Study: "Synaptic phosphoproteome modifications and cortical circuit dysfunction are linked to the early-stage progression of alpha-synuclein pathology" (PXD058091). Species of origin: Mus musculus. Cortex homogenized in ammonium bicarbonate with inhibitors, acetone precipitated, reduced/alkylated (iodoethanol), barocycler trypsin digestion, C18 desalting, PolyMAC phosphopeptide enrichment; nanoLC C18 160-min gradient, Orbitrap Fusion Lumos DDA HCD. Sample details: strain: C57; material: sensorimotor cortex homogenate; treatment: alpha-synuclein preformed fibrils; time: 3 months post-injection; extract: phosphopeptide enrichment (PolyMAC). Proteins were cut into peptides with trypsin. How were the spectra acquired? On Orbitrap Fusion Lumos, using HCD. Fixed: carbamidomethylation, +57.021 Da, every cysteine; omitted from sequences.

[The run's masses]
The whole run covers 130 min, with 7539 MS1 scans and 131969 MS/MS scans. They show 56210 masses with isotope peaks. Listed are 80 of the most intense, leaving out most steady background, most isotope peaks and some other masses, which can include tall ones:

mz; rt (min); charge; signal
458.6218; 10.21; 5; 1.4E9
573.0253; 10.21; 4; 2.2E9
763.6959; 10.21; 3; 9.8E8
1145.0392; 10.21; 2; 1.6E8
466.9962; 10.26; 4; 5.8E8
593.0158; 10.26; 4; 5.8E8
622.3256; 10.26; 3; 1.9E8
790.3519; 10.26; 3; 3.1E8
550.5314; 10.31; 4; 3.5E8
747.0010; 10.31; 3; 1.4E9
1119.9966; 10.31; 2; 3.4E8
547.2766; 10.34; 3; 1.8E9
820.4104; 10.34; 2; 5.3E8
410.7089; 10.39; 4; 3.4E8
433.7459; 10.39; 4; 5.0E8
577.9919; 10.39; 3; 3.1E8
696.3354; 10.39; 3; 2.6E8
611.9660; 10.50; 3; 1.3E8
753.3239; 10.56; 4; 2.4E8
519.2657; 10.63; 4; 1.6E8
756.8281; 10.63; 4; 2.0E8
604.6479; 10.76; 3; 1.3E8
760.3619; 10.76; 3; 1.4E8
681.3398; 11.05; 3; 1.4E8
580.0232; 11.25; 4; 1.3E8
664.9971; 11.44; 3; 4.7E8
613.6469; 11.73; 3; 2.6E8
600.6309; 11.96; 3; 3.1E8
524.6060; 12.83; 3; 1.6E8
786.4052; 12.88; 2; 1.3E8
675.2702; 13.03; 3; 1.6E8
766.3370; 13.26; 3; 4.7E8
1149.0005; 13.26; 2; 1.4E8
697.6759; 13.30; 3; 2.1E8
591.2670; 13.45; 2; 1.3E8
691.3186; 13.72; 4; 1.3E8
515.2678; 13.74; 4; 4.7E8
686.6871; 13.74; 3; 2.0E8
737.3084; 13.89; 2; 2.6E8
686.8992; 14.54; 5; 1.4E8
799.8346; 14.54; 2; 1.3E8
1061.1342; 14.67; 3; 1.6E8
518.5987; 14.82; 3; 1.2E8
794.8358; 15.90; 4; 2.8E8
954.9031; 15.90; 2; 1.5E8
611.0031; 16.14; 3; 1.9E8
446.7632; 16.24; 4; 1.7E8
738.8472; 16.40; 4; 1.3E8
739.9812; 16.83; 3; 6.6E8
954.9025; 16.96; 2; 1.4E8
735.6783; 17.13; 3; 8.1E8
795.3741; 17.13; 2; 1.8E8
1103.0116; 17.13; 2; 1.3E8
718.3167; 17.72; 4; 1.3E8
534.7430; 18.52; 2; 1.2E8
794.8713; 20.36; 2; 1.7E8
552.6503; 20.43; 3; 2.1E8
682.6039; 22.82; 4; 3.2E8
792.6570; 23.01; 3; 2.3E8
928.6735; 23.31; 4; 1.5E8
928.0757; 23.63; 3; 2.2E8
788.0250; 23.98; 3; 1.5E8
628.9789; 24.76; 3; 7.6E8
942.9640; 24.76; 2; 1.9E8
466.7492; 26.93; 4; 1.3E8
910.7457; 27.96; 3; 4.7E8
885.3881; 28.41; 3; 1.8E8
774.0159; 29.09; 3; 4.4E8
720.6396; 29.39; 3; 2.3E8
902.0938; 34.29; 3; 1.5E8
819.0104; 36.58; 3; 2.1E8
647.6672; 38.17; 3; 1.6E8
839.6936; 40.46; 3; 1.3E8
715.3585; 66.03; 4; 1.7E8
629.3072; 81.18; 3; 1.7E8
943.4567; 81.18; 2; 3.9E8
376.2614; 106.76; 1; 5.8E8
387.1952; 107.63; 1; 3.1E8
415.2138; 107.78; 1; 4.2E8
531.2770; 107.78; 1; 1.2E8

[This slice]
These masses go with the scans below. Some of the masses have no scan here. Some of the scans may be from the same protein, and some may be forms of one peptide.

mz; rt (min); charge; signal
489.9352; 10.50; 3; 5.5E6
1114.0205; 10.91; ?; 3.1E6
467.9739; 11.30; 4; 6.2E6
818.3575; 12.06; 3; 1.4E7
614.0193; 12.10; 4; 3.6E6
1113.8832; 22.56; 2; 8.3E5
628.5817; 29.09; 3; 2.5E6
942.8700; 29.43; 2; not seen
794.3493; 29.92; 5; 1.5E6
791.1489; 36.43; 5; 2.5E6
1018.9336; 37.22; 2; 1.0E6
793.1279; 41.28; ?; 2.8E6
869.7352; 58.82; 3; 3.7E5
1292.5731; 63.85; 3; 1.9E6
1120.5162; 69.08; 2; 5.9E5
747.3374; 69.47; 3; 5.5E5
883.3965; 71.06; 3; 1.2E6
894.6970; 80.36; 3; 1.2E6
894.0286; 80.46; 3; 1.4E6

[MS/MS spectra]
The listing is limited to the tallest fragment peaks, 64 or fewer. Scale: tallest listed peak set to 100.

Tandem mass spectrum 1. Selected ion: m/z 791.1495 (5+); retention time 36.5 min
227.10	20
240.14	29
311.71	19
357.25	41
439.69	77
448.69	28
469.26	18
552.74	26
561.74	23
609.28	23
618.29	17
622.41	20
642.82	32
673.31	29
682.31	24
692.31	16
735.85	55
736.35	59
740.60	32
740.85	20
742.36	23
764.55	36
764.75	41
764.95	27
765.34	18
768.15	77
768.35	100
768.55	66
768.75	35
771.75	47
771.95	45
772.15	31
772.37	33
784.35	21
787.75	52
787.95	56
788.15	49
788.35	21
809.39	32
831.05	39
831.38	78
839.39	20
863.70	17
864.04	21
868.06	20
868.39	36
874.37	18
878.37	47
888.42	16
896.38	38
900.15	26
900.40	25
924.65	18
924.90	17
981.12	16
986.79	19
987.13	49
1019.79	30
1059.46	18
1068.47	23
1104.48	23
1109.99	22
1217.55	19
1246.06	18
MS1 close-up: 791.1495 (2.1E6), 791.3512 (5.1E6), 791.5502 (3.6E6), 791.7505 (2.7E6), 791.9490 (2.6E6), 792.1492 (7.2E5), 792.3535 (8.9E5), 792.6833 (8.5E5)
Peptide: EKEDAHADPEIQPMKEDDGTFGEYS[+79.9663]DAEDHKPLK
Estimated probability: 90%
Source protein: Neuronal cell adhesion molecule (Nrcam, Q810U4)
What each peak is:
227.10	20	?
240.14	29	b(2)-H2O
311.71	19	y(5)++
357.25	41	y(3)
439.69	77	b(8)-H2O++
448.69	28	b(8)++
469.26	18	y(8)++
552.74	26	b(10)-H2O++
561.74	23	b(10)++
609.28	23	b(11)-H2O++
618.29	17	b(11)++
622.41	20	y(5)
642.82	32	y(11)-H3PO4++
673.31	29	b(12)-H2O++
682.31	24	b(12)++
692.31	16	b(6)-H2O
735.85	55	y(13)-H3PO4++
736.35	59	y(13)-H3PO4++ isotope
740.60	32	?
740.85	20	?
742.36	23	?
764.55	36	?
764.75	41	?
764.95	27	?
765.34	18	y(33)^5
768.15	77	?
768.35	100	?
768.55	66	?
768.75	35	?
771.75	47	?
771.95	45	?
772.15	31	?
772.37	33	?
784.35	21	?
787.75	52	p-NH3^5
787.95	56	p-NH3^5 isotope
788.15	49	p-NH3^5 2nd isotope
788.35	21	p-NH3^5 3rd isotope
809.39	32	y(14)-H3PO4++
831.05	39	?
831.38	78	?
839.39	20	?
863.70	17	y(22)+++
864.04	21	?
868.06	20	?
868.39	36	?
874.37	18	?
878.37	47	b(8)-H2O
888.42	16	y(16)-H3PO4++
896.38	38	b(8)
900.15	26	?
900.40	25	?
924.65	18	?
924.90	17	?
981.12	16	?
986.79	19	?
987.13	49	?
1019.79	30	?
1059.46	18	b(19)-H2O++
1068.47	23	b(19)++
1104.48	23	?
1109.99	22	b(20)-H2O++
1217.55	19	b(11)-H2O
1246.06	18	y(22)-H3PO4++

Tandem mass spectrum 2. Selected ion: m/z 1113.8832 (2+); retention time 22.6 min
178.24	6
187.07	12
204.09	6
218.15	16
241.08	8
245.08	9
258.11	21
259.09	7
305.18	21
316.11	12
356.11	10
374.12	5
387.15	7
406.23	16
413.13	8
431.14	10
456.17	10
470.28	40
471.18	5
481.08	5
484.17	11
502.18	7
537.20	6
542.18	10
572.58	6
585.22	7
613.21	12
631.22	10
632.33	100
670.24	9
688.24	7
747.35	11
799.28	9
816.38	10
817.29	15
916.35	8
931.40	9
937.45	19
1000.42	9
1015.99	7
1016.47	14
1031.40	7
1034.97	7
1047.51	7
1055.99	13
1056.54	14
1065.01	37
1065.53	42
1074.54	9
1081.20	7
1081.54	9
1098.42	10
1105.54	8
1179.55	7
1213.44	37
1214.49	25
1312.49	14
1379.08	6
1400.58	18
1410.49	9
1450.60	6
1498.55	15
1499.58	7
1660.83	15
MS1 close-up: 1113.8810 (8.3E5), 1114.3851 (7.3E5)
Peptide: AGEEDEGEVDS[+79.9663]DS[+79.9663]DPETSAK
Estimated probability: 99%
Source protein: Neuroblastoma amplified sequence (Nbas, E9Q411)
What each peak is:
178.24	6	?
187.07	12	int(GE)
204.09	6	?
218.15	16	y(2)
241.08	8	int(EE-H2O)
245.08	9	int(ED)
258.11	21	b(3)
259.09	7	int(EE)
305.18	21	y(3)
316.11	12	int(GEE)
356.11	10	?
374.12	5	?
387.15	7	b(4)
406.23	16	y(4)
413.13	8	?
431.14	10	int(GEED)
456.17	10	?
470.28	40	?
471.18	5	?
481.08	5	?
484.17	11	b(5)-H2O
502.18	7	b(5)
537.20	6	?
542.18	10	?
572.58	6	?
585.22	7	?
613.21	12	b(6)-H2O
631.22	10	b(6)
632.33	100	y(6)
670.24	9	b(7)-H2O
688.24	7	b(7)
747.35	11	y(7)
799.28	9	b(8)-H2O
816.38	10	y(8)-H3PO4
817.29	15	b(8)
916.35	8	b(9)
931.40	9	y(9)-H3PO4
937.45	19	?
1000.42	9	?
1015.99	7	?
1016.47	14	?
1031.40	7	b(10)
1034.97	7	?
1047.51	7	?
1055.99	13	?
1056.54	14	?
1065.01	37	?
1065.53	42	?
1074.54	9	?
1081.20	7	?
1081.54	9	?
1098.42	10	y(10)-H3PO4
1105.54	8	?
1179.55	7	?
1213.44	37	y(11)-H3PO4
1214.49	25	?
1312.49	14	y(12)-H3PO4
1379.08	6	?
1400.58	18	?
1410.49	9	y(12)
1450.60	6	?
1498.55	15	y(14)-H3PO4
1499.58	7	?
1660.83	15	?

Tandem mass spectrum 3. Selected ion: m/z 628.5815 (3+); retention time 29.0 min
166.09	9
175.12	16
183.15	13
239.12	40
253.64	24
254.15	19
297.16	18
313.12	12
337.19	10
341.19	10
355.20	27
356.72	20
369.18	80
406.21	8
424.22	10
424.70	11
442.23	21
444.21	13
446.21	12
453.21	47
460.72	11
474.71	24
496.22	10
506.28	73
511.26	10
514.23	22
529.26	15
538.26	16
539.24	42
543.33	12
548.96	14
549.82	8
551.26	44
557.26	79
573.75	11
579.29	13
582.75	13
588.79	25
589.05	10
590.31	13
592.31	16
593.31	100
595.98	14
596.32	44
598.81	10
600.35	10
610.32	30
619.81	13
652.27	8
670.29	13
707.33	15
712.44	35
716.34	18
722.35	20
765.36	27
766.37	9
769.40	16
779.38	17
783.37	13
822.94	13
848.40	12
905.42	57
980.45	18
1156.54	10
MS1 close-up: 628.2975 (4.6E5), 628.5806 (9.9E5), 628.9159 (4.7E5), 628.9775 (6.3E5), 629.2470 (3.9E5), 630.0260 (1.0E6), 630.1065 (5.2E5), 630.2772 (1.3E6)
Peptide: THSTSS[+79.9663]SIGS[+79.9663]GESPFSR
Estimated probability: 60%
Close rivals: THSTSSS[+79.9663]IGS[+79.9663]GESPFSR - 25%; THSTS[+79.9663]SSIGS[+79.9663]GESPFSR - 5%; THS[+79.9663]TSSSIGS[+79.9663]GESPFSR - 5%
The fragments leave the site open.
Source protein: Protein NDRG3 (Ndrg3, Q9QYF9)
What each peak is for the first candidate:
166.09	9	?
175.12	16	y(1)
183.15	13	?
239.12	40	b(2)
253.64	24	y(4)++
254.15	19	?
297.16	18	y(5)++
313.12	12	?
337.19	10	?
341.19	10	?
355.20	27	?
356.72	20	?
369.18	80	?
406.21	8	?
424.22	10	?
424.70	11	y(8)-H3PO4++
442.23	21	?
444.21	13	?
446.21	12	?
453.21	47	y(9)-H3PO4++
460.72	11	?
474.71	24	?
496.22	10	b(5)-H2O
506.28	73	y(4)
511.26	10	?
514.23	22	b(5)
529.26	15	?
538.26	16	?
539.24	42	?
543.33	12	?
548.96	14	?
549.82	8	?
551.26	44	?
557.26	79	?
573.75	11	?
579.29	13	?
582.75	13	?
588.79	25	?
589.05	10	?
590.31	13	?
592.31	16	?
593.31	100	y(5)
595.98	14	?
596.32	44	?
598.81	10	?
600.35	10	?
610.32	30	?
619.81	13	?
652.27	8	?
670.29	13	b(7)-H3PO4
707.33	15	?
712.44	35	?
716.34	18	?
722.35	20	y(6)
765.36	27	?
766.37	9	?
769.40	16	?
779.38	17	y(7)
783.37	13	b(8)-H3PO4
822.94	13	?
848.40	12	y(8)-H3PO4
905.42	57	y(9)-H3PO4
980.45	18	?
1156.54	10	?

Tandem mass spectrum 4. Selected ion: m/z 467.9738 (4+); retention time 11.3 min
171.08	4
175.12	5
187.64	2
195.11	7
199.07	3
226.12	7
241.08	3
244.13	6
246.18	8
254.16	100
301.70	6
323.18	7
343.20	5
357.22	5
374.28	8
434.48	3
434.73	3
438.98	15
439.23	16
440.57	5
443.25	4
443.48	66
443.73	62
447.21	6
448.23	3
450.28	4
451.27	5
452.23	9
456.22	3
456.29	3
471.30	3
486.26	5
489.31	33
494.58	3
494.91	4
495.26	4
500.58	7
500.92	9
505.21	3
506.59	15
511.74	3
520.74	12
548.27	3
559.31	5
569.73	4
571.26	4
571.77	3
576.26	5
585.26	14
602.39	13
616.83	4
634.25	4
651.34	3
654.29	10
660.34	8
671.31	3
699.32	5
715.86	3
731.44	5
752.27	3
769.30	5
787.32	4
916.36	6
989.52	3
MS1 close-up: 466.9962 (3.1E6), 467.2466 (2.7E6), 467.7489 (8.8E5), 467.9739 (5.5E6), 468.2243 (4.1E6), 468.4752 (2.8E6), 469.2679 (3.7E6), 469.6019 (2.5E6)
Peptide: RPS[+79.9663]ESDKEEELDKVK
Estimated probability: 75%
Close rivals: RPSES[+79.9663]DKEEELDKVK - 20%
The fragments leave the site open.
Source protein: A-kinase anchor protein 12 (Akap12, Q9WTQ5)
What each peak is for the first candidate:
171.08	4	?
175.12	5	?
187.64	2	y(3)++
195.11	7	?
199.07	3	?
226.12	7	?
241.08	3	?
244.13	6	int(DK)
246.18	8	y(2)
254.16	100	b(2)
301.70	6	y(5)++
323.18	7	b(3)-H3PO4
343.20	5	int(DKV)
357.22	5	y(6)-H2O++
374.28	8	y(3)
434.48	3	?
434.73	3	?
438.98	15	?
439.23	16	?
440.57	5	y(11)+++
443.25	4	?
443.48	66	p-H3PO4++++
443.73	62	p-H3PO4++++ isotope
447.21	6	?
448.23	3	?
450.28	4	?
451.27	5	?
452.23	9	b(4)-H3PO4
456.22	3	b(8)-H3PO4++
456.29	3	int(LDKV)
471.30	3	y(4)-H2O
486.26	5	y(8)-H2O++
489.31	33	y(4)
494.58	3	?
494.91	4	?
495.26	4	y(8)++
500.58	7	?
500.92	9	?
505.21	3	b(8)++
506.59	15	?
511.74	3	?
520.74	12	b(9)-H3PO4++
548.27	3	?
559.31	5	y(9)++
569.73	4	b(9)++
571.26	4	?
571.77	3	?
576.26	5	?
585.26	14	b(10)-H3PO4++
602.39	13	y(5)
616.83	4	y(10)++
634.25	4	b(10)++
651.34	3	y(11)-H2O++
654.29	10	b(6)-H3PO4
660.34	8	y(11)++
671.31	3	?
699.32	5	b(12)-H3PO4++
715.86	3	y(12)-H2O++
731.44	5	y(6)
752.27	3	b(6)
769.30	5	?
787.32	4	?
916.36	6	?
989.52	3	y(8)

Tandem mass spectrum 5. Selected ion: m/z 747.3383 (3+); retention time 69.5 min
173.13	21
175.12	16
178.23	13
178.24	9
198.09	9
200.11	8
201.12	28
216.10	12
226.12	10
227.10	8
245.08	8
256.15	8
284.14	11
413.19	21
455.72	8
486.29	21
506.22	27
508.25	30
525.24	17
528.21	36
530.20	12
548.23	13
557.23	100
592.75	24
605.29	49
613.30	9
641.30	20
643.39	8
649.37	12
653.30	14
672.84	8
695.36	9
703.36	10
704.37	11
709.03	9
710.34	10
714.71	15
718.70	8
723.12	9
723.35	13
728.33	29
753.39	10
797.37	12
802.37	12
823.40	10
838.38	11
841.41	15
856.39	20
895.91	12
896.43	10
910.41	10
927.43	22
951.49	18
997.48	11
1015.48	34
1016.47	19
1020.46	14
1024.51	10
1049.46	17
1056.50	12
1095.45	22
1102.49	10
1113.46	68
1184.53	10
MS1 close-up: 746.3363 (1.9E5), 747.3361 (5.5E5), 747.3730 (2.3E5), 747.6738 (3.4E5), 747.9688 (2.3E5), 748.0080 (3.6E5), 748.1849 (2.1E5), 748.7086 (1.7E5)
Peptide: LSPWEDLSQAPTM[+15.9949]DS[+79.9663]PLEK
Estimated probability: 90%
Source protein: Phospholipid phosphatase-related protein type 2 (Plppr2, Q8VCY8)
What each peak is:
173.13	21	a(2)
175.12	16	?
178.23	13	?
178.24	9	?
198.09	9	int(SQ-H2O)
200.11	8	?
201.12	28	b(2)
216.10	12	int(SQ)
226.12	10	?
227.10	8	?
245.08	8	int(ED)
256.15	8	int(PW-CO)
284.14	11	int(PW)
413.19	21	int(PWE)
455.72	8	?
486.29	21	y(4)
506.22	27	?
508.25	30	y(9)-H3PO4++
525.24	17	?
528.21	36	int(PWED)
530.20	12	?
548.23	13	y(9)-H2O++
557.23	100	y(9)++
592.75	24	y(10)++
605.29	49	?
613.30	9	b(5)
641.30	20	int(PWEDL)
643.39	8	?
649.37	12	?
653.30	14	y(5)
672.84	8	?
695.36	9	?
703.36	10	?
704.37	11	?
709.03	9	?
710.34	10	?
714.71	15	?
718.70	8	?
723.12	9	?
723.35	13	?
728.33	29	b(6)
753.39	10	?
797.37	12	?
802.37	12	?
823.40	10	b(7)-H2O
838.38	11	?
841.41	15	b(7)
856.39	20	?
895.91	12	?
896.43	10	?
910.41	10	?
927.43	22	?
951.49	18	?
997.48	11	?
1015.48	34	y(9)-H3PO4
1016.47	19	?
1020.46	14	?
1024.51	10	?
1049.46	17	y(9)-CH4SO
1056.50	12	b(9)
1095.45	22	y(9)-H2O
1102.49	10	?
1113.46	68	y(9)
1184.53	10	?

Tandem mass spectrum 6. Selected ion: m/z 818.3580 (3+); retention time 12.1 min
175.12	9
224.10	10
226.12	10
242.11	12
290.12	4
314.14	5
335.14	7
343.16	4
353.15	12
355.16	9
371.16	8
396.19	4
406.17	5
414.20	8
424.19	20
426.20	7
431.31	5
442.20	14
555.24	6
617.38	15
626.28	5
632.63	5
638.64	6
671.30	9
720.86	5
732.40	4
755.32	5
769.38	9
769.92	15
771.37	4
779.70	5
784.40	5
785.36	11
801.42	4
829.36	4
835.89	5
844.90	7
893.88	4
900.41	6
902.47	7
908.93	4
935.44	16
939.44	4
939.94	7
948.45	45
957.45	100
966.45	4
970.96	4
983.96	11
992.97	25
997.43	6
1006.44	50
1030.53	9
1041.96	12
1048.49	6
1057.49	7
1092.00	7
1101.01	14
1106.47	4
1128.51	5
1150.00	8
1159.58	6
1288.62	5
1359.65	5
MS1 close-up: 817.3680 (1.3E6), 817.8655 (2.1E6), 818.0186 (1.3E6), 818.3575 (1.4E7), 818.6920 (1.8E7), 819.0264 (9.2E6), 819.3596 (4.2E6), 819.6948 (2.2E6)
Peptide: GPSEAPQEAEAEEGATS[+79.9663]DGEKKR
Estimated probability: 85%
Close rivals: GPSEAPQEAEAEEGAT[+79.9663]SDGEKKR - 15%
The fragments leave the site open.
Source protein: A-kinase anchor protein 12 (Akap12, Q9WTQ5)
What each peak is for the first candidate:
175.12	9	y(1)
224.10	10	b(3)-H2O
226.12	10	int(PQ)
242.11	12	b(3)
290.12	4	?
314.14	5	int(PSE)
335.14	7	?
343.16	4	a(4)
353.15	12	b(4)-H2O
355.16	9	int(PQE)
371.16	8	b(4)
396.19	4	?
406.17	5	?
414.20	8	a(5)
424.19	20	b(5)-H2O
426.20	7	int(EAPQ)
431.31	5	y(3)
442.20	14	b(5)
555.24	6	int(PQEAE)
617.38	15	y(5)
626.28	5	int(PQEAEA)
632.63	5	?
638.64	6	?
671.30	9	?
720.86	5	?
732.40	4	y(6)
755.32	5	?
769.38	9	?
769.92	15	?
771.37	4	?
779.70	5	?
784.40	5	?
785.36	11	?
801.42	4	y(7)-H3PO4
829.36	4	y(15)++
835.89	5	?
844.90	7	y(16)-H3PO4++
893.88	4	y(16)++
900.41	6	?
902.47	7	y(8)-H3PO4
908.93	4	y(17)-H3PO4++
935.44	16	?
939.44	4	?
939.94	7	?
948.45	45	?
957.45	100	y(18)-H3PO4++
966.45	4	?
970.96	4	?
983.96	11	?
992.97	25	y(19)-H3PO4++
997.43	6	y(18)-H2O++
1006.44	50	y(18)++
1030.53	9	y(10)-H3PO4
1041.96	12	y(19)++
1048.49	6	?
1057.49	7	y(20)-H3PO4++
1092.00	7	?
1101.01	14	y(21)-H3PO4++
1106.47	4	y(20)++
1128.51	5	y(10)
1150.00	8	y(21)++
1159.58	6	y(11)-H3PO4
1288.62	5	y(12)-H3PO4
1359.65	5	y(13)-H3PO4

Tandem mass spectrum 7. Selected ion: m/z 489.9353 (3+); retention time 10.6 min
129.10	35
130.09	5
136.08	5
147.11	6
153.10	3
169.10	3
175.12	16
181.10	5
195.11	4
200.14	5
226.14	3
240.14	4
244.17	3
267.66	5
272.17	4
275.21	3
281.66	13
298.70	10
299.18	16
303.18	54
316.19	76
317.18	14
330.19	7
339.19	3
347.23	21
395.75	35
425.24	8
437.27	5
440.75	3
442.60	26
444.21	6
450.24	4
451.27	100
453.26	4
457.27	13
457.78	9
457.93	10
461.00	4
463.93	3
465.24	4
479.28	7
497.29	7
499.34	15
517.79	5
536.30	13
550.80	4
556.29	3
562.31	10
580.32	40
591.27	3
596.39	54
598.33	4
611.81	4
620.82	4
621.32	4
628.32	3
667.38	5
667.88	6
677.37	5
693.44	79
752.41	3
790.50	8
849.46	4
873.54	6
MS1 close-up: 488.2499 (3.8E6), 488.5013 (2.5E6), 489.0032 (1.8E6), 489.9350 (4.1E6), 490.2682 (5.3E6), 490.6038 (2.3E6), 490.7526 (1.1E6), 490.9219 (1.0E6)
Peptide: RAAPTT[+79.9663]PPPPVKR
Estimated probability: 99%
Source protein: NCK-interacting protein with SH3 domain (Nckipsd, Q9ESJ4)
What each peak is:
129.10	35	?
130.09	5	?
136.08	5	?
147.11	6	?
153.10	3	?
169.10	3	int(AP)
175.12	16	y(1)
181.10	5	?
195.11	4	int(PP)
200.14	5	?
226.14	3	?
240.14	4	int(AAP)
244.17	3	?
267.66	5	?
272.17	4	?
275.21	3	?
281.66	13	?
298.70	10	y(5)++
299.18	16	b(3)
303.18	54	?
316.19	76	?
317.18	14	?
330.19	7	?
339.19	3	b(7)-H3PO4++
347.23	21	y(6)++
395.75	35	y(7)++
425.24	8	?
437.27	5	y(8)-H3PO4++
440.75	3	?
442.60	26	?
444.21	6	?
450.24	4	?
451.27	100	?
453.26	4	?
457.27	13	?
457.78	9	?
457.93	10	?
461.00	4	?
463.93	3	?
465.24	4	?
479.28	7	b(5)-H2O
497.29	7	b(5)
499.34	15	y(4)
517.79	5	?
536.30	13	?
550.80	4	?
556.29	3	?
562.31	10	?
580.32	40	b(6)-H3PO4
591.27	3	?
596.39	54	y(5)
598.33	4	?
611.81	4	?
620.82	4	?
621.32	4	?
628.32	3	?
667.38	5	?
667.88	6	?
677.37	5	b(7)-H3PO4
693.44	79	y(6)
752.41	3	?
790.50	8	y(7)
849.46	4	?
873.54	6	y(8)-H3PO4

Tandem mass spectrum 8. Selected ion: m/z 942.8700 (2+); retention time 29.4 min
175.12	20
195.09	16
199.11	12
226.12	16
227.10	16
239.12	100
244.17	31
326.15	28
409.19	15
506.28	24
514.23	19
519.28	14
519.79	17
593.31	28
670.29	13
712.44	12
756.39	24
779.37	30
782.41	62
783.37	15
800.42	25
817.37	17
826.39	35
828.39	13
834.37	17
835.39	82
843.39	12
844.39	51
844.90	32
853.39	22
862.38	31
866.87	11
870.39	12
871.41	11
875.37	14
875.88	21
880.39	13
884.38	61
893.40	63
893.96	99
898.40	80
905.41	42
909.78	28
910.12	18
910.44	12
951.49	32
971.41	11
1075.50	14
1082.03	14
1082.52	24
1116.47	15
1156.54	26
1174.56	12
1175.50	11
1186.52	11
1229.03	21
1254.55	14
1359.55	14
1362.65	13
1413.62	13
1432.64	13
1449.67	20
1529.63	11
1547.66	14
Peptide: THSTSSS[+79.9663]IGS[+79.9663]GESPFSR selected as M+1
Estimated probability: 60%
Close rivals: THSTSS[+79.9663]SIGS[+79.9663]GESPFSR selected as M+1 - 30%
The fragments leave the site open.
Source protein: Protein NDRG3 (Ndrg3, Q9QYF9)
What each peak is for the first candidate:
175.12	20	y(1)
195.09	16	?
199.11	12	?
226.12	16	?
227.10	16	?
239.12	100	b(2)
244.17	31	?
326.15	28	b(3)
409.19	15	b(4)-H2O
506.28	24	y(4)
514.23	19	b(5)
519.28	14	?
519.79	17	?
593.31	28	y(5)
670.29	13	b(7)-H3PO4
712.44	12	?
756.39	24	?
779.37	30	y(7)
782.41	62	?
783.37	15	b(8)-H3PO4
800.42	25	?
817.37	17	?
826.39	35	?
828.39	13	?
834.37	17	?
835.39	82	?
843.39	12	?
844.39	51	?
844.90	32	?
853.39	22	?
862.38	31	?
866.87	11	?
870.39	12	?
871.41	11	?
875.37	14	?
875.88	21	?
880.39	13	?
884.38	61	?
893.40	63	?
893.96	99	?
898.40	80	?
905.41	42	y(9)-H3PO4
909.78	28	?
910.12	18	?
910.44	12	?
951.49	32	?
971.41	11	?
1075.50	14	?
1082.03	14	?
1082.52	24	?
1116.47	15	?
1156.54	26	?
1174.56	12	?
1175.50	11	?
1186.52	11	?
1229.03	21	?
1254.55	14	?
1359.55	14	?
1362.65	13	?
1413.62	13	?
1432.64	13	?
1449.67	20	?
1529.63	11	?
1547.66	14	y(15)-H3PO4

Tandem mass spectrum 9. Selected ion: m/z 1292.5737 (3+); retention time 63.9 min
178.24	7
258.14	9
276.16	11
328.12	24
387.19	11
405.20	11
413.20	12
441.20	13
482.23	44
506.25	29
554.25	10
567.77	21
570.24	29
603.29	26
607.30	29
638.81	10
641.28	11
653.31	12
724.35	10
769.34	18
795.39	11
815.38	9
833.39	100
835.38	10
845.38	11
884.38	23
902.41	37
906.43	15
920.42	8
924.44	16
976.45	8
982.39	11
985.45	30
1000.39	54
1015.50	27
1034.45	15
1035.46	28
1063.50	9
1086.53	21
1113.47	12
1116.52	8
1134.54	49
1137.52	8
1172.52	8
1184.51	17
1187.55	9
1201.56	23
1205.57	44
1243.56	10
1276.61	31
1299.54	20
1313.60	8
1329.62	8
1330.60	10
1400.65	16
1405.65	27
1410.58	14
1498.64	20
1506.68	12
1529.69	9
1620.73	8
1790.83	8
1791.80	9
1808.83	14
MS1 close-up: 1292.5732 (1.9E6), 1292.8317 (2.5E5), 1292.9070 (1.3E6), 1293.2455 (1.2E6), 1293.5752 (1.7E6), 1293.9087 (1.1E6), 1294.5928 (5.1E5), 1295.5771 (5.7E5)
Peptide: APSPEPPTEEVAAETNSTPDDLEAQDALS[+79.9663]PETTEEK
Estimated probability: 99%
Source protein: NCK-interacting protein with SH3 domain (Nckipsd, Q9ESJ4)
What each peak is:
178.24	7	?
258.14	9	y(2)-H2O
276.16	11	y(2)
328.12	24	int(PDD)
387.19	11	y(3)-H2O
405.20	11	y(3)
413.20	12	?
441.20	13	int(PDDL)
482.23	44	b(5)
506.25	29	y(4)
554.25	10	int(PPTEE)
567.77	21	?
570.24	29	int(PDDLE)
603.29	26	?
607.30	29	y(5)
638.81	10	?
641.28	11	int(PDDLEA)
653.31	12	int(PPTEEV)
724.35	10	?
769.34	18	?
795.39	11	?
815.38	9	y(7)-H2O
833.39	100	y(7)
835.38	10	?
845.38	11	?
884.38	23	?
902.41	37	y(8)-H3PO4
906.43	15	b(9)
920.42	8	?
924.44	16	?
976.45	8	?
982.39	11	y(8)-H2O
985.45	30	y(18)-H3PO4++
1000.39	54	y(8)
1015.50	27	y(9)-H3PO4
1034.45	15	y(18)++
1035.46	28	b(10)
1063.50	9	?
1086.53	21	y(10)-H3PO4
1113.47	12	y(9)
1116.52	8	b(11)-H2O
1134.54	49	b(11)
1137.52	8	?
1172.52	8	?
1184.51	17	y(10)
1187.55	9	b(12)-H2O
1201.56	23	y(11)-H3PO4
1205.57	44	b(12)
1243.56	10	?
1276.61	31	b(13)
1299.54	20	y(11)
1313.60	8	?
1329.62	8	y(12)-H3PO4
1330.60	10	?
1400.65	16	y(13)-H3PO4
1405.65	27	b(14)
1410.58	14	y(12)-NH3
1498.64	20	y(13)
1506.68	12	?
1529.69	9	y(14)-H3PO4
1620.73	8	b(16)
1790.83	8	b(18)-H2O
1791.80	9	b(18)-NH3
1808.83	14	b(18)

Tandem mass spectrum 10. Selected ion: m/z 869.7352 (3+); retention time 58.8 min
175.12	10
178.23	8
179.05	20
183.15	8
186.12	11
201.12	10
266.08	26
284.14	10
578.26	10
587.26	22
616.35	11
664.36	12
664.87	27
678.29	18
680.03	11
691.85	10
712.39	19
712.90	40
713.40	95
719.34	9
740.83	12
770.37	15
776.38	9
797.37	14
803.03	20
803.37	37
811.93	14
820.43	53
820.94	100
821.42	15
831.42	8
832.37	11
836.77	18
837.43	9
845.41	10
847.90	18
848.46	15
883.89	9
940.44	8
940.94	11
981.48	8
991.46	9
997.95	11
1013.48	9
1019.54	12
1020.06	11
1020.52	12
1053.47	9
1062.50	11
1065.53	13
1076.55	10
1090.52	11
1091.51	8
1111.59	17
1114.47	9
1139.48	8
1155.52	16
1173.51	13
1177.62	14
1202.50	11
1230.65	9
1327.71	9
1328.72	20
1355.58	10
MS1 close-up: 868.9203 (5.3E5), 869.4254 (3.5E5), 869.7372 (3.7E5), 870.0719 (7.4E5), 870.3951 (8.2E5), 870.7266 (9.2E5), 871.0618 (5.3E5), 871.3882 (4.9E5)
Peptide: LSPWEDLSQAPTM[+15.9949]DS[+79.9663]PLEKNPR
Estimated probability: 85%
Source protein: Phospholipid phosphatase-related protein type 2 (Plppr2, Q8VCY8)
What each peak is:
175.12	10	y(1)
178.23	8	?
179.05	20	?
183.15	8	?
186.12	11	?
201.12	10	b(2)
266.08	26	?
284.14	10	?
578.26	10	?
587.26	22	?
616.35	11	?
664.36	12	?
664.87	27	?
678.29	18	?
680.03	11	?
691.85	10	y(12)-H3PO4++
712.39	19	?
712.90	40	?
713.40	95	?
719.34	9	?
740.83	12	y(12)++
770.37	15	?
776.38	9	?
797.37	14	?
803.03	20	y(20)+++
803.37	37	y(20)+++ isotope
811.93	14	?
820.43	53	?
820.94	100	?
821.42	15	?
831.42	8	?
832.37	11	?
836.77	18	?
837.43	9	?
845.41	10	?
847.90	18	?
848.46	15	?
883.89	9	y(15)++
940.44	8	y(16)++
940.94	11	y(16)++ isotope
981.48	8	?
991.46	9	?
997.95	11	y(17)++
1013.48	9	y(18)-H3PO4++
1019.54	12	?
1020.06	11	?
1020.52	12	?
1053.47	9	y(18)-H2O++
1062.50	11	b(19)-H3PO4++
1065.53	13	?
1076.55	10	?
1090.52	11	?
1091.51	8	?
1111.59	17	?
1114.47	9	?
1139.48	8	?
1155.52	16	y(19)++
1173.51	13	?
1177.62	14	?
1202.50	11	?
1230.65	9	?
1327.71	9	?
1328.72	20	?
1355.58	10	?

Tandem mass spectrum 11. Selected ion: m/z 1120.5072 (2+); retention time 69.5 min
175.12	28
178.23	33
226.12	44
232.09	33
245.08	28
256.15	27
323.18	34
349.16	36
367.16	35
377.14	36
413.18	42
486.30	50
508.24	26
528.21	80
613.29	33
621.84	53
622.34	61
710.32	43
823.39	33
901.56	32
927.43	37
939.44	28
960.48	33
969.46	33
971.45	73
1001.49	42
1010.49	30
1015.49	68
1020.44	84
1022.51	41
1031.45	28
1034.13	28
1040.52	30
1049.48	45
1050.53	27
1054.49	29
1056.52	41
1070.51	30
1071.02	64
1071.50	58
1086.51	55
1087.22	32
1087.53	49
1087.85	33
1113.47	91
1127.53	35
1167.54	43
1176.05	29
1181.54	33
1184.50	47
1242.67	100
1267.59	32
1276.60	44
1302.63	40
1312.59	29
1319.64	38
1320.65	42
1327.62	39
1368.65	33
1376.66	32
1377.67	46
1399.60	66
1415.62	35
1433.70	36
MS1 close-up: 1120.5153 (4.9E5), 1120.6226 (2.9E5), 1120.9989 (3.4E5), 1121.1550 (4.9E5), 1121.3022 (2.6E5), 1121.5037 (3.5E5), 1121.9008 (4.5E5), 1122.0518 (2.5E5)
Same neutral mass as scan 5, at another charge and at about the same time. Recurring here: that scan's b(5), b(9), y(4) and y(9).
Peptide: LSPWEDLSQAPTM[+15.9949]DS[+79.9663]PLEK
Estimated probability: 85%
Source protein: Phospholipid phosphatase-related protein type 2 (Plppr2, Q8VCY8)
What each peak is:
175.12	28	?
178.23	33	?
226.12	44	?
232.09	33	?
245.08	28	?
256.15	27	?
323.18	34	?
349.16	36	?
367.16	35	?
377.14	36	?
413.18	42	int(PWE)
486.30	50	y(4)
508.24	26	y(9)-H3PO4++
528.21	80	int(PWED)
613.29	33	b(5)
621.84	53	?
622.34	61	?
710.32	43	b(6)-H2O
823.39	33	b(7)-H2O
901.56	32	?
927.43	37	?
939.44	28	?
960.48	33	?
969.46	33	?
971.45	73	y(17)-H3PO4++
1001.49	42	?
1010.49	30	?
1015.49	68	y(9)-H3PO4
1020.44	84	y(17)++
1022.51	41	?
1031.45	28	?
1034.13	28	?
1040.52	30	?
1049.48	45	?
1050.53	27	?
1054.49	29	?
1056.52	41	b(9)
1070.51	30	?
1071.02	64	?
1071.50	58	p-H3PO4++
1086.51	55	y(10)-H3PO4
1087.22	32	?
1087.53	49	?
1087.85	33	?
1113.47	91	y(9)
1127.53	35	b(10)
1167.54	43	?
1176.05	29	?
1181.54	33	?
1184.50	47	y(10)
1242.67	100	?
1267.59	32	?
1276.60	44	?
1302.63	40	?
1312.59	29	?
1319.64	38	?
1320.65	42	?
1327.62	39	?
1368.65	33	?
1376.66	32	?
1377.67	46	?
1399.60	66	y(12)
1415.62	35	?
1433.70	36	?

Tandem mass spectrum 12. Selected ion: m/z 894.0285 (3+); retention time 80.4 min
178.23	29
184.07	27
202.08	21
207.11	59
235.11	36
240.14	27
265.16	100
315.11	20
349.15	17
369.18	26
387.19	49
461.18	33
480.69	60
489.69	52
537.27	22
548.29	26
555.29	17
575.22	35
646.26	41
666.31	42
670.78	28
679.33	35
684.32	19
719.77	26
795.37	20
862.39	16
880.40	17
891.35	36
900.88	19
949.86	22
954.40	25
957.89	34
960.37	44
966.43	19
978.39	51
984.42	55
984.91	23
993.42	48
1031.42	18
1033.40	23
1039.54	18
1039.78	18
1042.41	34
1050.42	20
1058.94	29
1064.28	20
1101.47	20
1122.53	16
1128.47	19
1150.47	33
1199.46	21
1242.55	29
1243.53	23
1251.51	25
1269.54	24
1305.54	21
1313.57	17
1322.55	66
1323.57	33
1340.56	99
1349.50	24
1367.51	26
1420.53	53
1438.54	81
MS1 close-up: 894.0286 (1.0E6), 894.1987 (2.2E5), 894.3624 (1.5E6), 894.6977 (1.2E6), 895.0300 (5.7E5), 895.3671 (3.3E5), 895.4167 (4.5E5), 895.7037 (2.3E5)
Peptide: EKEPAEGNES[+79.9663]SEAPS[+79.9663]PVNAMNSFV
Estimated probability: 70%
Close rivals: EKEPAEGNESS[+79.9663]EAPS[+79.9663]PVNAMNSFV - 15%
The fragments leave the site open.
Source protein: Neuronal cell adhesion molecule (Nrcam, Q810U4)
What each peak is for the first candidate:
178.23	29	?
184.07	27	int(NS-H2O)
202.08	21	int(NS)
207.11	59	int(SF-CO)
235.11	36	int(SF)
240.14	27	b(2)-H2O
265.16	100	y(2)
315.11	20	?
349.15	17	int(NSF)
369.18	26	b(3)-H2O
387.19	49	b(3)
461.18	33	int(PS[+79.9663]PV)
480.69	60	?
489.69	52	?
537.27	22	b(5)-H2O
548.29	26	?
555.29	17	b(5)
575.22	35	int(PS[+79.9663]PVN)
646.26	41	int(PS[+79.9663]PVNA)
666.31	42	b(6)-H2O
670.78	28	b(13)-H3PO4++
679.33	35	?
684.32	19	b(6)
719.77	26	b(13)++
795.37	20	?
862.39	16	?
880.40	17	?
891.35	36	?
900.88	19	b(17)-H3PO4++
949.86	22	b(17)++
954.40	25	?
957.89	34	b(18)-H3PO4++
960.37	44	?
966.43	19	b(9)-H2O
978.39	51	?
984.42	55	b(9)
984.91	23	?
993.42	48	b(19)-H3PO4++
1031.42	18	?
1033.40	23	b(19)-H2O++
1039.54	18	?
1039.78	18	?
1042.41	34	b(19)++
1050.42	20	?
1058.94	29	b(20)-H3PO4++
1064.28	20	?
1101.47	20	?
1122.53	16	?
1128.47	19	?
1150.47	33	?
1199.46	21	b(22)-H2O++
1242.55	29	?
1243.53	23	?
1251.51	25	?
1269.54	24	b(12)-H3PO4
1305.54	21	?
1313.57	17	y(12)
1322.55	66	?
1323.57	33	?
1340.56	99	b(13)-H3PO4
1349.50	24	b(12)-H2O
1367.51	26	b(12)
1420.53	53	b(13)-H2O
1438.54	81	b(13)

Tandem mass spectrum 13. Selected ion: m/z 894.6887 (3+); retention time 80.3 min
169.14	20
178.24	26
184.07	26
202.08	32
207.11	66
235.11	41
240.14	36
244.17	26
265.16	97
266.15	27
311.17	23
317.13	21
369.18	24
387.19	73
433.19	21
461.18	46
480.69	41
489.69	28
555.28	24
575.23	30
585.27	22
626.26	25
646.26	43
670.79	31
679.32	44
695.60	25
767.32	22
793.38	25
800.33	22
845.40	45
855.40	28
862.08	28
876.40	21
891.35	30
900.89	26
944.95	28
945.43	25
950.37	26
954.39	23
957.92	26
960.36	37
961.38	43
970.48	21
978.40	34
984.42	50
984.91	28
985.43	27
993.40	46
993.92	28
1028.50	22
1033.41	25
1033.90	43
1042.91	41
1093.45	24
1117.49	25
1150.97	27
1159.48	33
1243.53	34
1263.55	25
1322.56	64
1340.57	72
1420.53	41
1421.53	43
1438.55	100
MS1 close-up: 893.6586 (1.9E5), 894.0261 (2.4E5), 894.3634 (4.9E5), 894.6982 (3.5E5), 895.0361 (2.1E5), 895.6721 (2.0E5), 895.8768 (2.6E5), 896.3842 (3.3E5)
Peptide: EKEPAEGNES[+79.9663]SEAPS[+79.9663]PVNAMNSFV selected as M+2
Estimated probability: 25%
Close rivals: EKEPAEGNESS[+79.9663]EAPS[+79.9663]PVNAMNSFV selected as M+2 - 25%; EKEPAEGNES[+79.9663]SEAPSPVNAMN[+0.9840]S[+79.9663]FV selected as M+1 - 20%; EKEPAEGNES[+79.9663]SEAPSPVN[+0.9840]AMNS[+79.9663]FV selected as M+1 - 15%
Source protein: Neuronal cell adhesion molecule (Nrcam, Q810U4)
What each peak is for the first candidate:
169.14	20	?
178.24	26	?
184.07	26	?
202.08	32	?
207.11	66	?
235.11	41	?
240.14	36	b(2)-H2O
244.17	26	?
265.16	97	y(2)
266.15	27	?
311.17	23	int(PVN)
317.13	21	int(NAM)
369.18	24	b(3)-H2O
387.19	73	b(3)
433.19	21	?
461.18	46	int(PS[+79.9663]PV)
480.69	41	?
489.69	28	?
555.28	24	b(5)
575.23	30	int(PS[+79.9663]PVN)
585.27	22	?
626.26	25	?
646.26	43	int(PS[+79.9663]PVNA)
670.79	31	b(13)-H3PO4++
679.32	44	?
695.60	25	?
767.32	22	?
793.38	25	?
800.33	22	?
845.40	45	?
855.40	28	b(8)
862.08	28	?
876.40	21	?
891.35	30	?
900.89	26	b(17)-H3PO4++
944.95	28	?
945.43	25	?
950.37	26	?
954.39	23	?
957.92	26	?
960.36	37	?
961.38	43	?
970.48	21	?
978.40	34	?
984.42	50	b(9)
984.91	28	?
985.43	27	?
993.40	46	b(19)-H3PO4++
993.92	28	?
1028.50	22	?
1033.41	25	b(19)-H2O++
1033.90	43	b(19)-NH3++
1042.91	41	?
1093.45	24	?
1117.49	25	?
1150.97	27	?
1159.48	33	b(22)-H3PO4++
1243.53	34	?
1263.55	25	?
1322.56	64	?
1340.57	72	b(13)-H3PO4
1420.53	41	b(13)-H2O
1421.53	43	b(13)-NH3
1438.55	100	b(13)

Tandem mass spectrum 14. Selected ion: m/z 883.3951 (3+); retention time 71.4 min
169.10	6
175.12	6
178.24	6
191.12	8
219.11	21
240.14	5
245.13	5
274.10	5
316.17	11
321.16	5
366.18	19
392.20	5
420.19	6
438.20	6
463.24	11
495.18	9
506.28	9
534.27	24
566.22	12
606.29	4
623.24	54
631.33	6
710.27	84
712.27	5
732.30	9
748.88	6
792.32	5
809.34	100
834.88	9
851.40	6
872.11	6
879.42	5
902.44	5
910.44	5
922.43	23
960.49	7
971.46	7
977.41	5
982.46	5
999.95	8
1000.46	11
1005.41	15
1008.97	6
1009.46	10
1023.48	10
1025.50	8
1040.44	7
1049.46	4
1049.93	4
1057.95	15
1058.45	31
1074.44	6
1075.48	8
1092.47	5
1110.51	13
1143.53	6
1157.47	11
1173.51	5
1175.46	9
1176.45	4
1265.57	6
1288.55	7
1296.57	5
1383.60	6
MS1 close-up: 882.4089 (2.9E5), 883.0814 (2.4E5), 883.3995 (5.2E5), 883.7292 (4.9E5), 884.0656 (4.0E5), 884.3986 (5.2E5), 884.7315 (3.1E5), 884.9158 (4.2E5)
Peptide: AFFPAPPSSS[+79.9663]PVSGESTIVSGACCR
Estimated probability: 85%
Close rivals: AFFPAPPSS[+79.9663]SPVSGESTIVSGACCR - 5%
The fragments leave the site open.
Source protein: Phospholipid phosphatase-related protein type 2 (Plppr2, Q8VCY8)
What each peak is for the first candidate:
169.10	6	int(PA)
175.12	6	y(1)
178.24	6	?
191.12	8	a(2)
219.11	21	b(2)
240.14	5	?
245.13	5	int(FP)
274.10	5	int(SGE)
316.17	11	int(FPA)
321.16	5	?
366.18	19	b(3)
392.20	5	int(FFP)
420.19	6	?
438.20	6	?
463.24	11	b(4)
495.18	9	y(3)
506.28	9	a(5)
534.27	24	b(5)
566.22	12	y(4)
606.29	4	?
623.24	54	y(5)
631.33	6	b(6)
710.27	84	y(6)
712.27	5	?
732.30	9	?
748.88	6	?
792.32	5	y(7)-NH3
809.34	100	y(7)
834.88	9	?
851.40	6	?
872.11	6	?
879.42	5	?
902.44	5	b(9)
910.44	5	?
922.43	23	y(8)
960.49	7	?
971.46	7	b(10)-H3PO4
977.41	5	?
982.46	5	?
999.95	8	?
1000.46	11	?
1005.41	15	?
1008.97	6	y(20)-H3PO4++
1009.46	10	?
1023.48	10	y(9)
1025.50	8	?
1040.44	7	?
1049.46	4	?
1049.93	4	?
1057.95	15	y(20)++
1058.45	31	y(20)++ isotope
1074.44	6	?
1075.48	8	?
1092.47	5	?
1110.51	13	y(10)
1143.53	6	?
1157.47	11	?
1173.51	5	?
1175.46	9	?
1176.45	4	?
1265.57	6	b(12)
1288.55	7	?
1296.57	5	y(12)
1383.60	6	y(13)

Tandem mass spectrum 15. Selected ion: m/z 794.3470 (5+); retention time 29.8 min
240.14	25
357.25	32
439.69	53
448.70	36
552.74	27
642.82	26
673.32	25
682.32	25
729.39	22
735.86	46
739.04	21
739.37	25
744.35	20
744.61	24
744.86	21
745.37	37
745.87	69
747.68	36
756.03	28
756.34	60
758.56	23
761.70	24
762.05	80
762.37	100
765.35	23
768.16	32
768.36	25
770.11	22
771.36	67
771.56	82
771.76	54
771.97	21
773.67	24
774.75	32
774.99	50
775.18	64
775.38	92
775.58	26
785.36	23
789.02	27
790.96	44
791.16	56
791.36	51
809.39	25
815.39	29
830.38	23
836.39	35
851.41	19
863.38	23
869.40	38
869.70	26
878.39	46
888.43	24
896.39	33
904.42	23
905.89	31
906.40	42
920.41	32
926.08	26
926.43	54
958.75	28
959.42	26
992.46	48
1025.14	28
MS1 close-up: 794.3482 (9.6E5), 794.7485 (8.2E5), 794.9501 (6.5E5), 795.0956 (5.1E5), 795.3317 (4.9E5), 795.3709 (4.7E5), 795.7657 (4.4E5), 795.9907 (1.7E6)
Compared with scan 1, this peptide measures about 15.99 Da heavier. The peaks in common include that scan's b(8), b(8)++, b(12)++ and y(3).
Peptide: EKEDAHADPEIQPM[+15.9949]KEDDGTFGEYS[+79.9663]DAEDHKPLK
Estimated probability: 60%
Source protein: Neuronal cell adhesion molecule (Nrcam, Q810U4), if the peptide is right
What each peak is:
240.14	25	b(2)-H2O
357.25	32	y(3)
439.69	53	b(8)-H2O++
448.70	36	b(8)++
552.74	27	b(10)-H2O++
642.82	26	y(11)-H3PO4++
673.32	25	?
682.32	25	b(12)++
729.39	22	?
735.86	46	y(13)-H3PO4++
739.04	21	?
739.37	25	?
744.35	20	?
744.61	24	?
744.86	21	?
745.37	37	?
745.87	69	?
747.68	36	?
756.03	28	?
756.34	60	?
758.56	23	?
761.70	24	?
762.05	80	?
762.37	100	?
765.35	23	?
768.16	32	?
768.36	25	?
770.11	22	?
771.36	67	?
771.56	82	?
771.76	54	?
771.97	21	?
773.67	24	?
774.75	32	p-H3PO4^5
774.99	50	?
775.18	64	?
775.38	92	?
775.58	26	?
785.36	23	?
789.02	27	?
790.96	44	?
791.16	56	?
791.36	51	?
809.39	25	y(14)-H3PO4++
815.39	29	?
830.38	23	?
836.39	35	?
851.41	19	?
863.38	23	?
869.40	38	?
869.70	26	?
878.39	46	?
888.43	24	y(16)-H3PO4++
896.39	33	b(8)
904.42	23	?
905.89	31	?
906.40	42	?
920.41	32	?
926.08	26	?
926.43	54	?
958.75	28	?
959.42	26	?
992.46	48	?
1025.14	28	?

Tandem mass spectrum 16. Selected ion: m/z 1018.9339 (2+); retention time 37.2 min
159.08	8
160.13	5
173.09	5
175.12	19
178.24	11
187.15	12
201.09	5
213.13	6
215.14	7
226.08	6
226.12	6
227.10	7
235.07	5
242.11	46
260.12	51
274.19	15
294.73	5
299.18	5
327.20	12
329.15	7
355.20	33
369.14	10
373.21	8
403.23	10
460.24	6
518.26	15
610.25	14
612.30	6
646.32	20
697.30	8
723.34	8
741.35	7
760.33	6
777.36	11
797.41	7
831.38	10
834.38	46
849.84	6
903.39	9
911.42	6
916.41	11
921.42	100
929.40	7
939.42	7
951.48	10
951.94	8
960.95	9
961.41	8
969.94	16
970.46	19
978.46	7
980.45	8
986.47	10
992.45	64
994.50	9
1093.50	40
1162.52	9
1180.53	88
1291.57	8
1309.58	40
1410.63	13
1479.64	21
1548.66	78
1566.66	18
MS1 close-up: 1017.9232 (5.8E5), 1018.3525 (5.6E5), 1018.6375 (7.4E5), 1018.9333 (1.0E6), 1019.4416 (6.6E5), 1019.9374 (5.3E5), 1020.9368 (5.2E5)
Peptide: SATLSS[+79.9663]TESTASGMQDEVR
Estimated probability: 95%
Source protein: A-kinase anchor protein 12 (Akap12, Q9WTQ5)
What each peak is:
159.08	8	b(2)
160.13	5	?
173.09	5	int(AT)
175.12	19	y(1)
178.24	11	?
187.15	12	int(TL-CO)
201.09	5	?
213.13	6	?
215.14	7	int(TL)
226.08	6	?
226.12	6	?
227.10	7	?
235.07	5	?
242.11	46	b(3)-H2O
260.12	51	b(3)
274.19	15	y(2)
294.73	5	?
299.18	5	?
327.20	12	?
329.15	7	?
355.20	33	b(4)-H2O
369.14	10	?
373.21	8	b(4)
403.23	10	y(3)
460.24	6	b(5)
518.26	15	y(4)
610.25	14	?
612.30	6	?
646.32	20	y(5)
697.30	8	y(13)-NH3++
723.34	8	?
741.35	7	?
760.33	6	y(6)-NH3
777.36	11	y(6)
797.41	7	?
831.38	10	?
834.38	46	y(7)
849.84	6	?
903.39	9	?
911.42	6	?
916.41	11	?
921.42	100	y(8)
929.40	7	?
939.42	7	?
951.48	10	?
951.94	8	?
960.95	9	?
961.41	8	?
969.94	16	p-H3PO4++
970.46	19	?
978.46	7	?
980.45	8	?
986.47	10	?
992.45	64	y(9)
994.50	9	?
1093.50	40	y(10)
1162.52	9	b(13)-H3PO4
1180.53	88	y(11)
1291.57	8	y(12)-H2O
1309.58	40	y(12)
1410.63	13	y(13)
1479.64	21	y(14)-H3PO4
1548.66	78	?
1566.66	18	?

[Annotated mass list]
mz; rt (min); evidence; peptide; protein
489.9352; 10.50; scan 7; RAAPTT[+79.9663]PPPPVKR; Nckipsd
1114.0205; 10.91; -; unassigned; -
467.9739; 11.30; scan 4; RPS[+79.9663]ESDKEEELDKVK (site uncertain); Akap12
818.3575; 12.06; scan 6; GPSEAPQEAEAEEGATS[+79.9663]DGEKKR (site uncertain); Akap12
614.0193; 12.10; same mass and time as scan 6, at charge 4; GPSEAPQEAEAEEGATS[+79.9663]DGEKKR (site uncertain); Akap12
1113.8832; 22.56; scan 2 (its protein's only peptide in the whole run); AGEEDEGEVDS[+79.9663]DS[+79.9663]DPETSAK; Nbas (rests on one peptide)
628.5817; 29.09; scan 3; THSTSS[+79.9663]SIGS[+79.9663]GESPFSR (site uncertain); Ndrg3
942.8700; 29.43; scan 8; THSTSSS[+79.9663]IGS[+79.9663]GESPFSR selected as M+1 (site uncertain); Ndrg3
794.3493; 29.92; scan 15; EKEDAHADPEIQPM[+15.9949]KEDDGTFGEYS[+79.9663]DAEDHKPLK (uncertain); Nrcam, if the peptide is right
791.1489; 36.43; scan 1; EKEDAHADPEIQPMKEDDGTFGEYS[+79.9663]DAEDHKPLK; Nrcam
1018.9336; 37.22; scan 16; SATLSS[+79.9663]TESTASGMQDEVR; Akap12
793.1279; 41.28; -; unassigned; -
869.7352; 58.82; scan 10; LSPWEDLSQAPTM[+15.9949]DS[+79.9663]PLEKNPR; Plppr2
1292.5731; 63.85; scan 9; APSPEPPTEEVAAETNSTPDDLEAQDALS[+79.9663]PETTEEK; Nckipsd
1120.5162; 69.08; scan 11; LSPWEDLSQAPTM[+15.9949]DS[+79.9663]PLEK; Plppr2
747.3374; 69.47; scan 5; LSPWEDLSQAPTM[+15.9949]DS[+79.9663]PLEK; Plppr2
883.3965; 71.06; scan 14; AFFPAPPSSS[+79.9663]PVSGESTIVSGACCR (site uncertain); Plppr2
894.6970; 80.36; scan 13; EKEPAEGNES[+79.9663]SEAPS[+79.9663]PVNAMNSFV selected as M+2 (modification uncertain); Nrcam
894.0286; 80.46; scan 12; EKEPAEGNES[+79.9663]SEAPS[+79.9663]PVNAMNSFV (site uncertain); Nrcam

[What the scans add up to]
- Scans 1, 12 and 13: 2 peptides of Neuronal cell adhesion molecule (Nrcam, Q810U4). These scans cover residues 1154-1187 and 1233-1256 of its 1256 residues. Scan 15 may belong here too.
- Scans 4, 6 and 16: 3 peptides of A-kinase anchor protein 12 (Akap12, Q9WTQ5). These scans cover residues 568-590 and 611-644 of its 1684 residues.
- Scans 5, 10, 11 and 14: 3 peptides of Phospholipid phosphatase-related protein type 2 (Plppr2, Q8VCY8). These scans cover residues 94-118 and 298-319 of its 343 residues.
- Scans 7 and 9: 2 peptides of NCK-interacting protein with SH3 domain (Nckipsd, Q9ESJ4). These scans cover residues 169-181 and 258-293 of its 714 residues.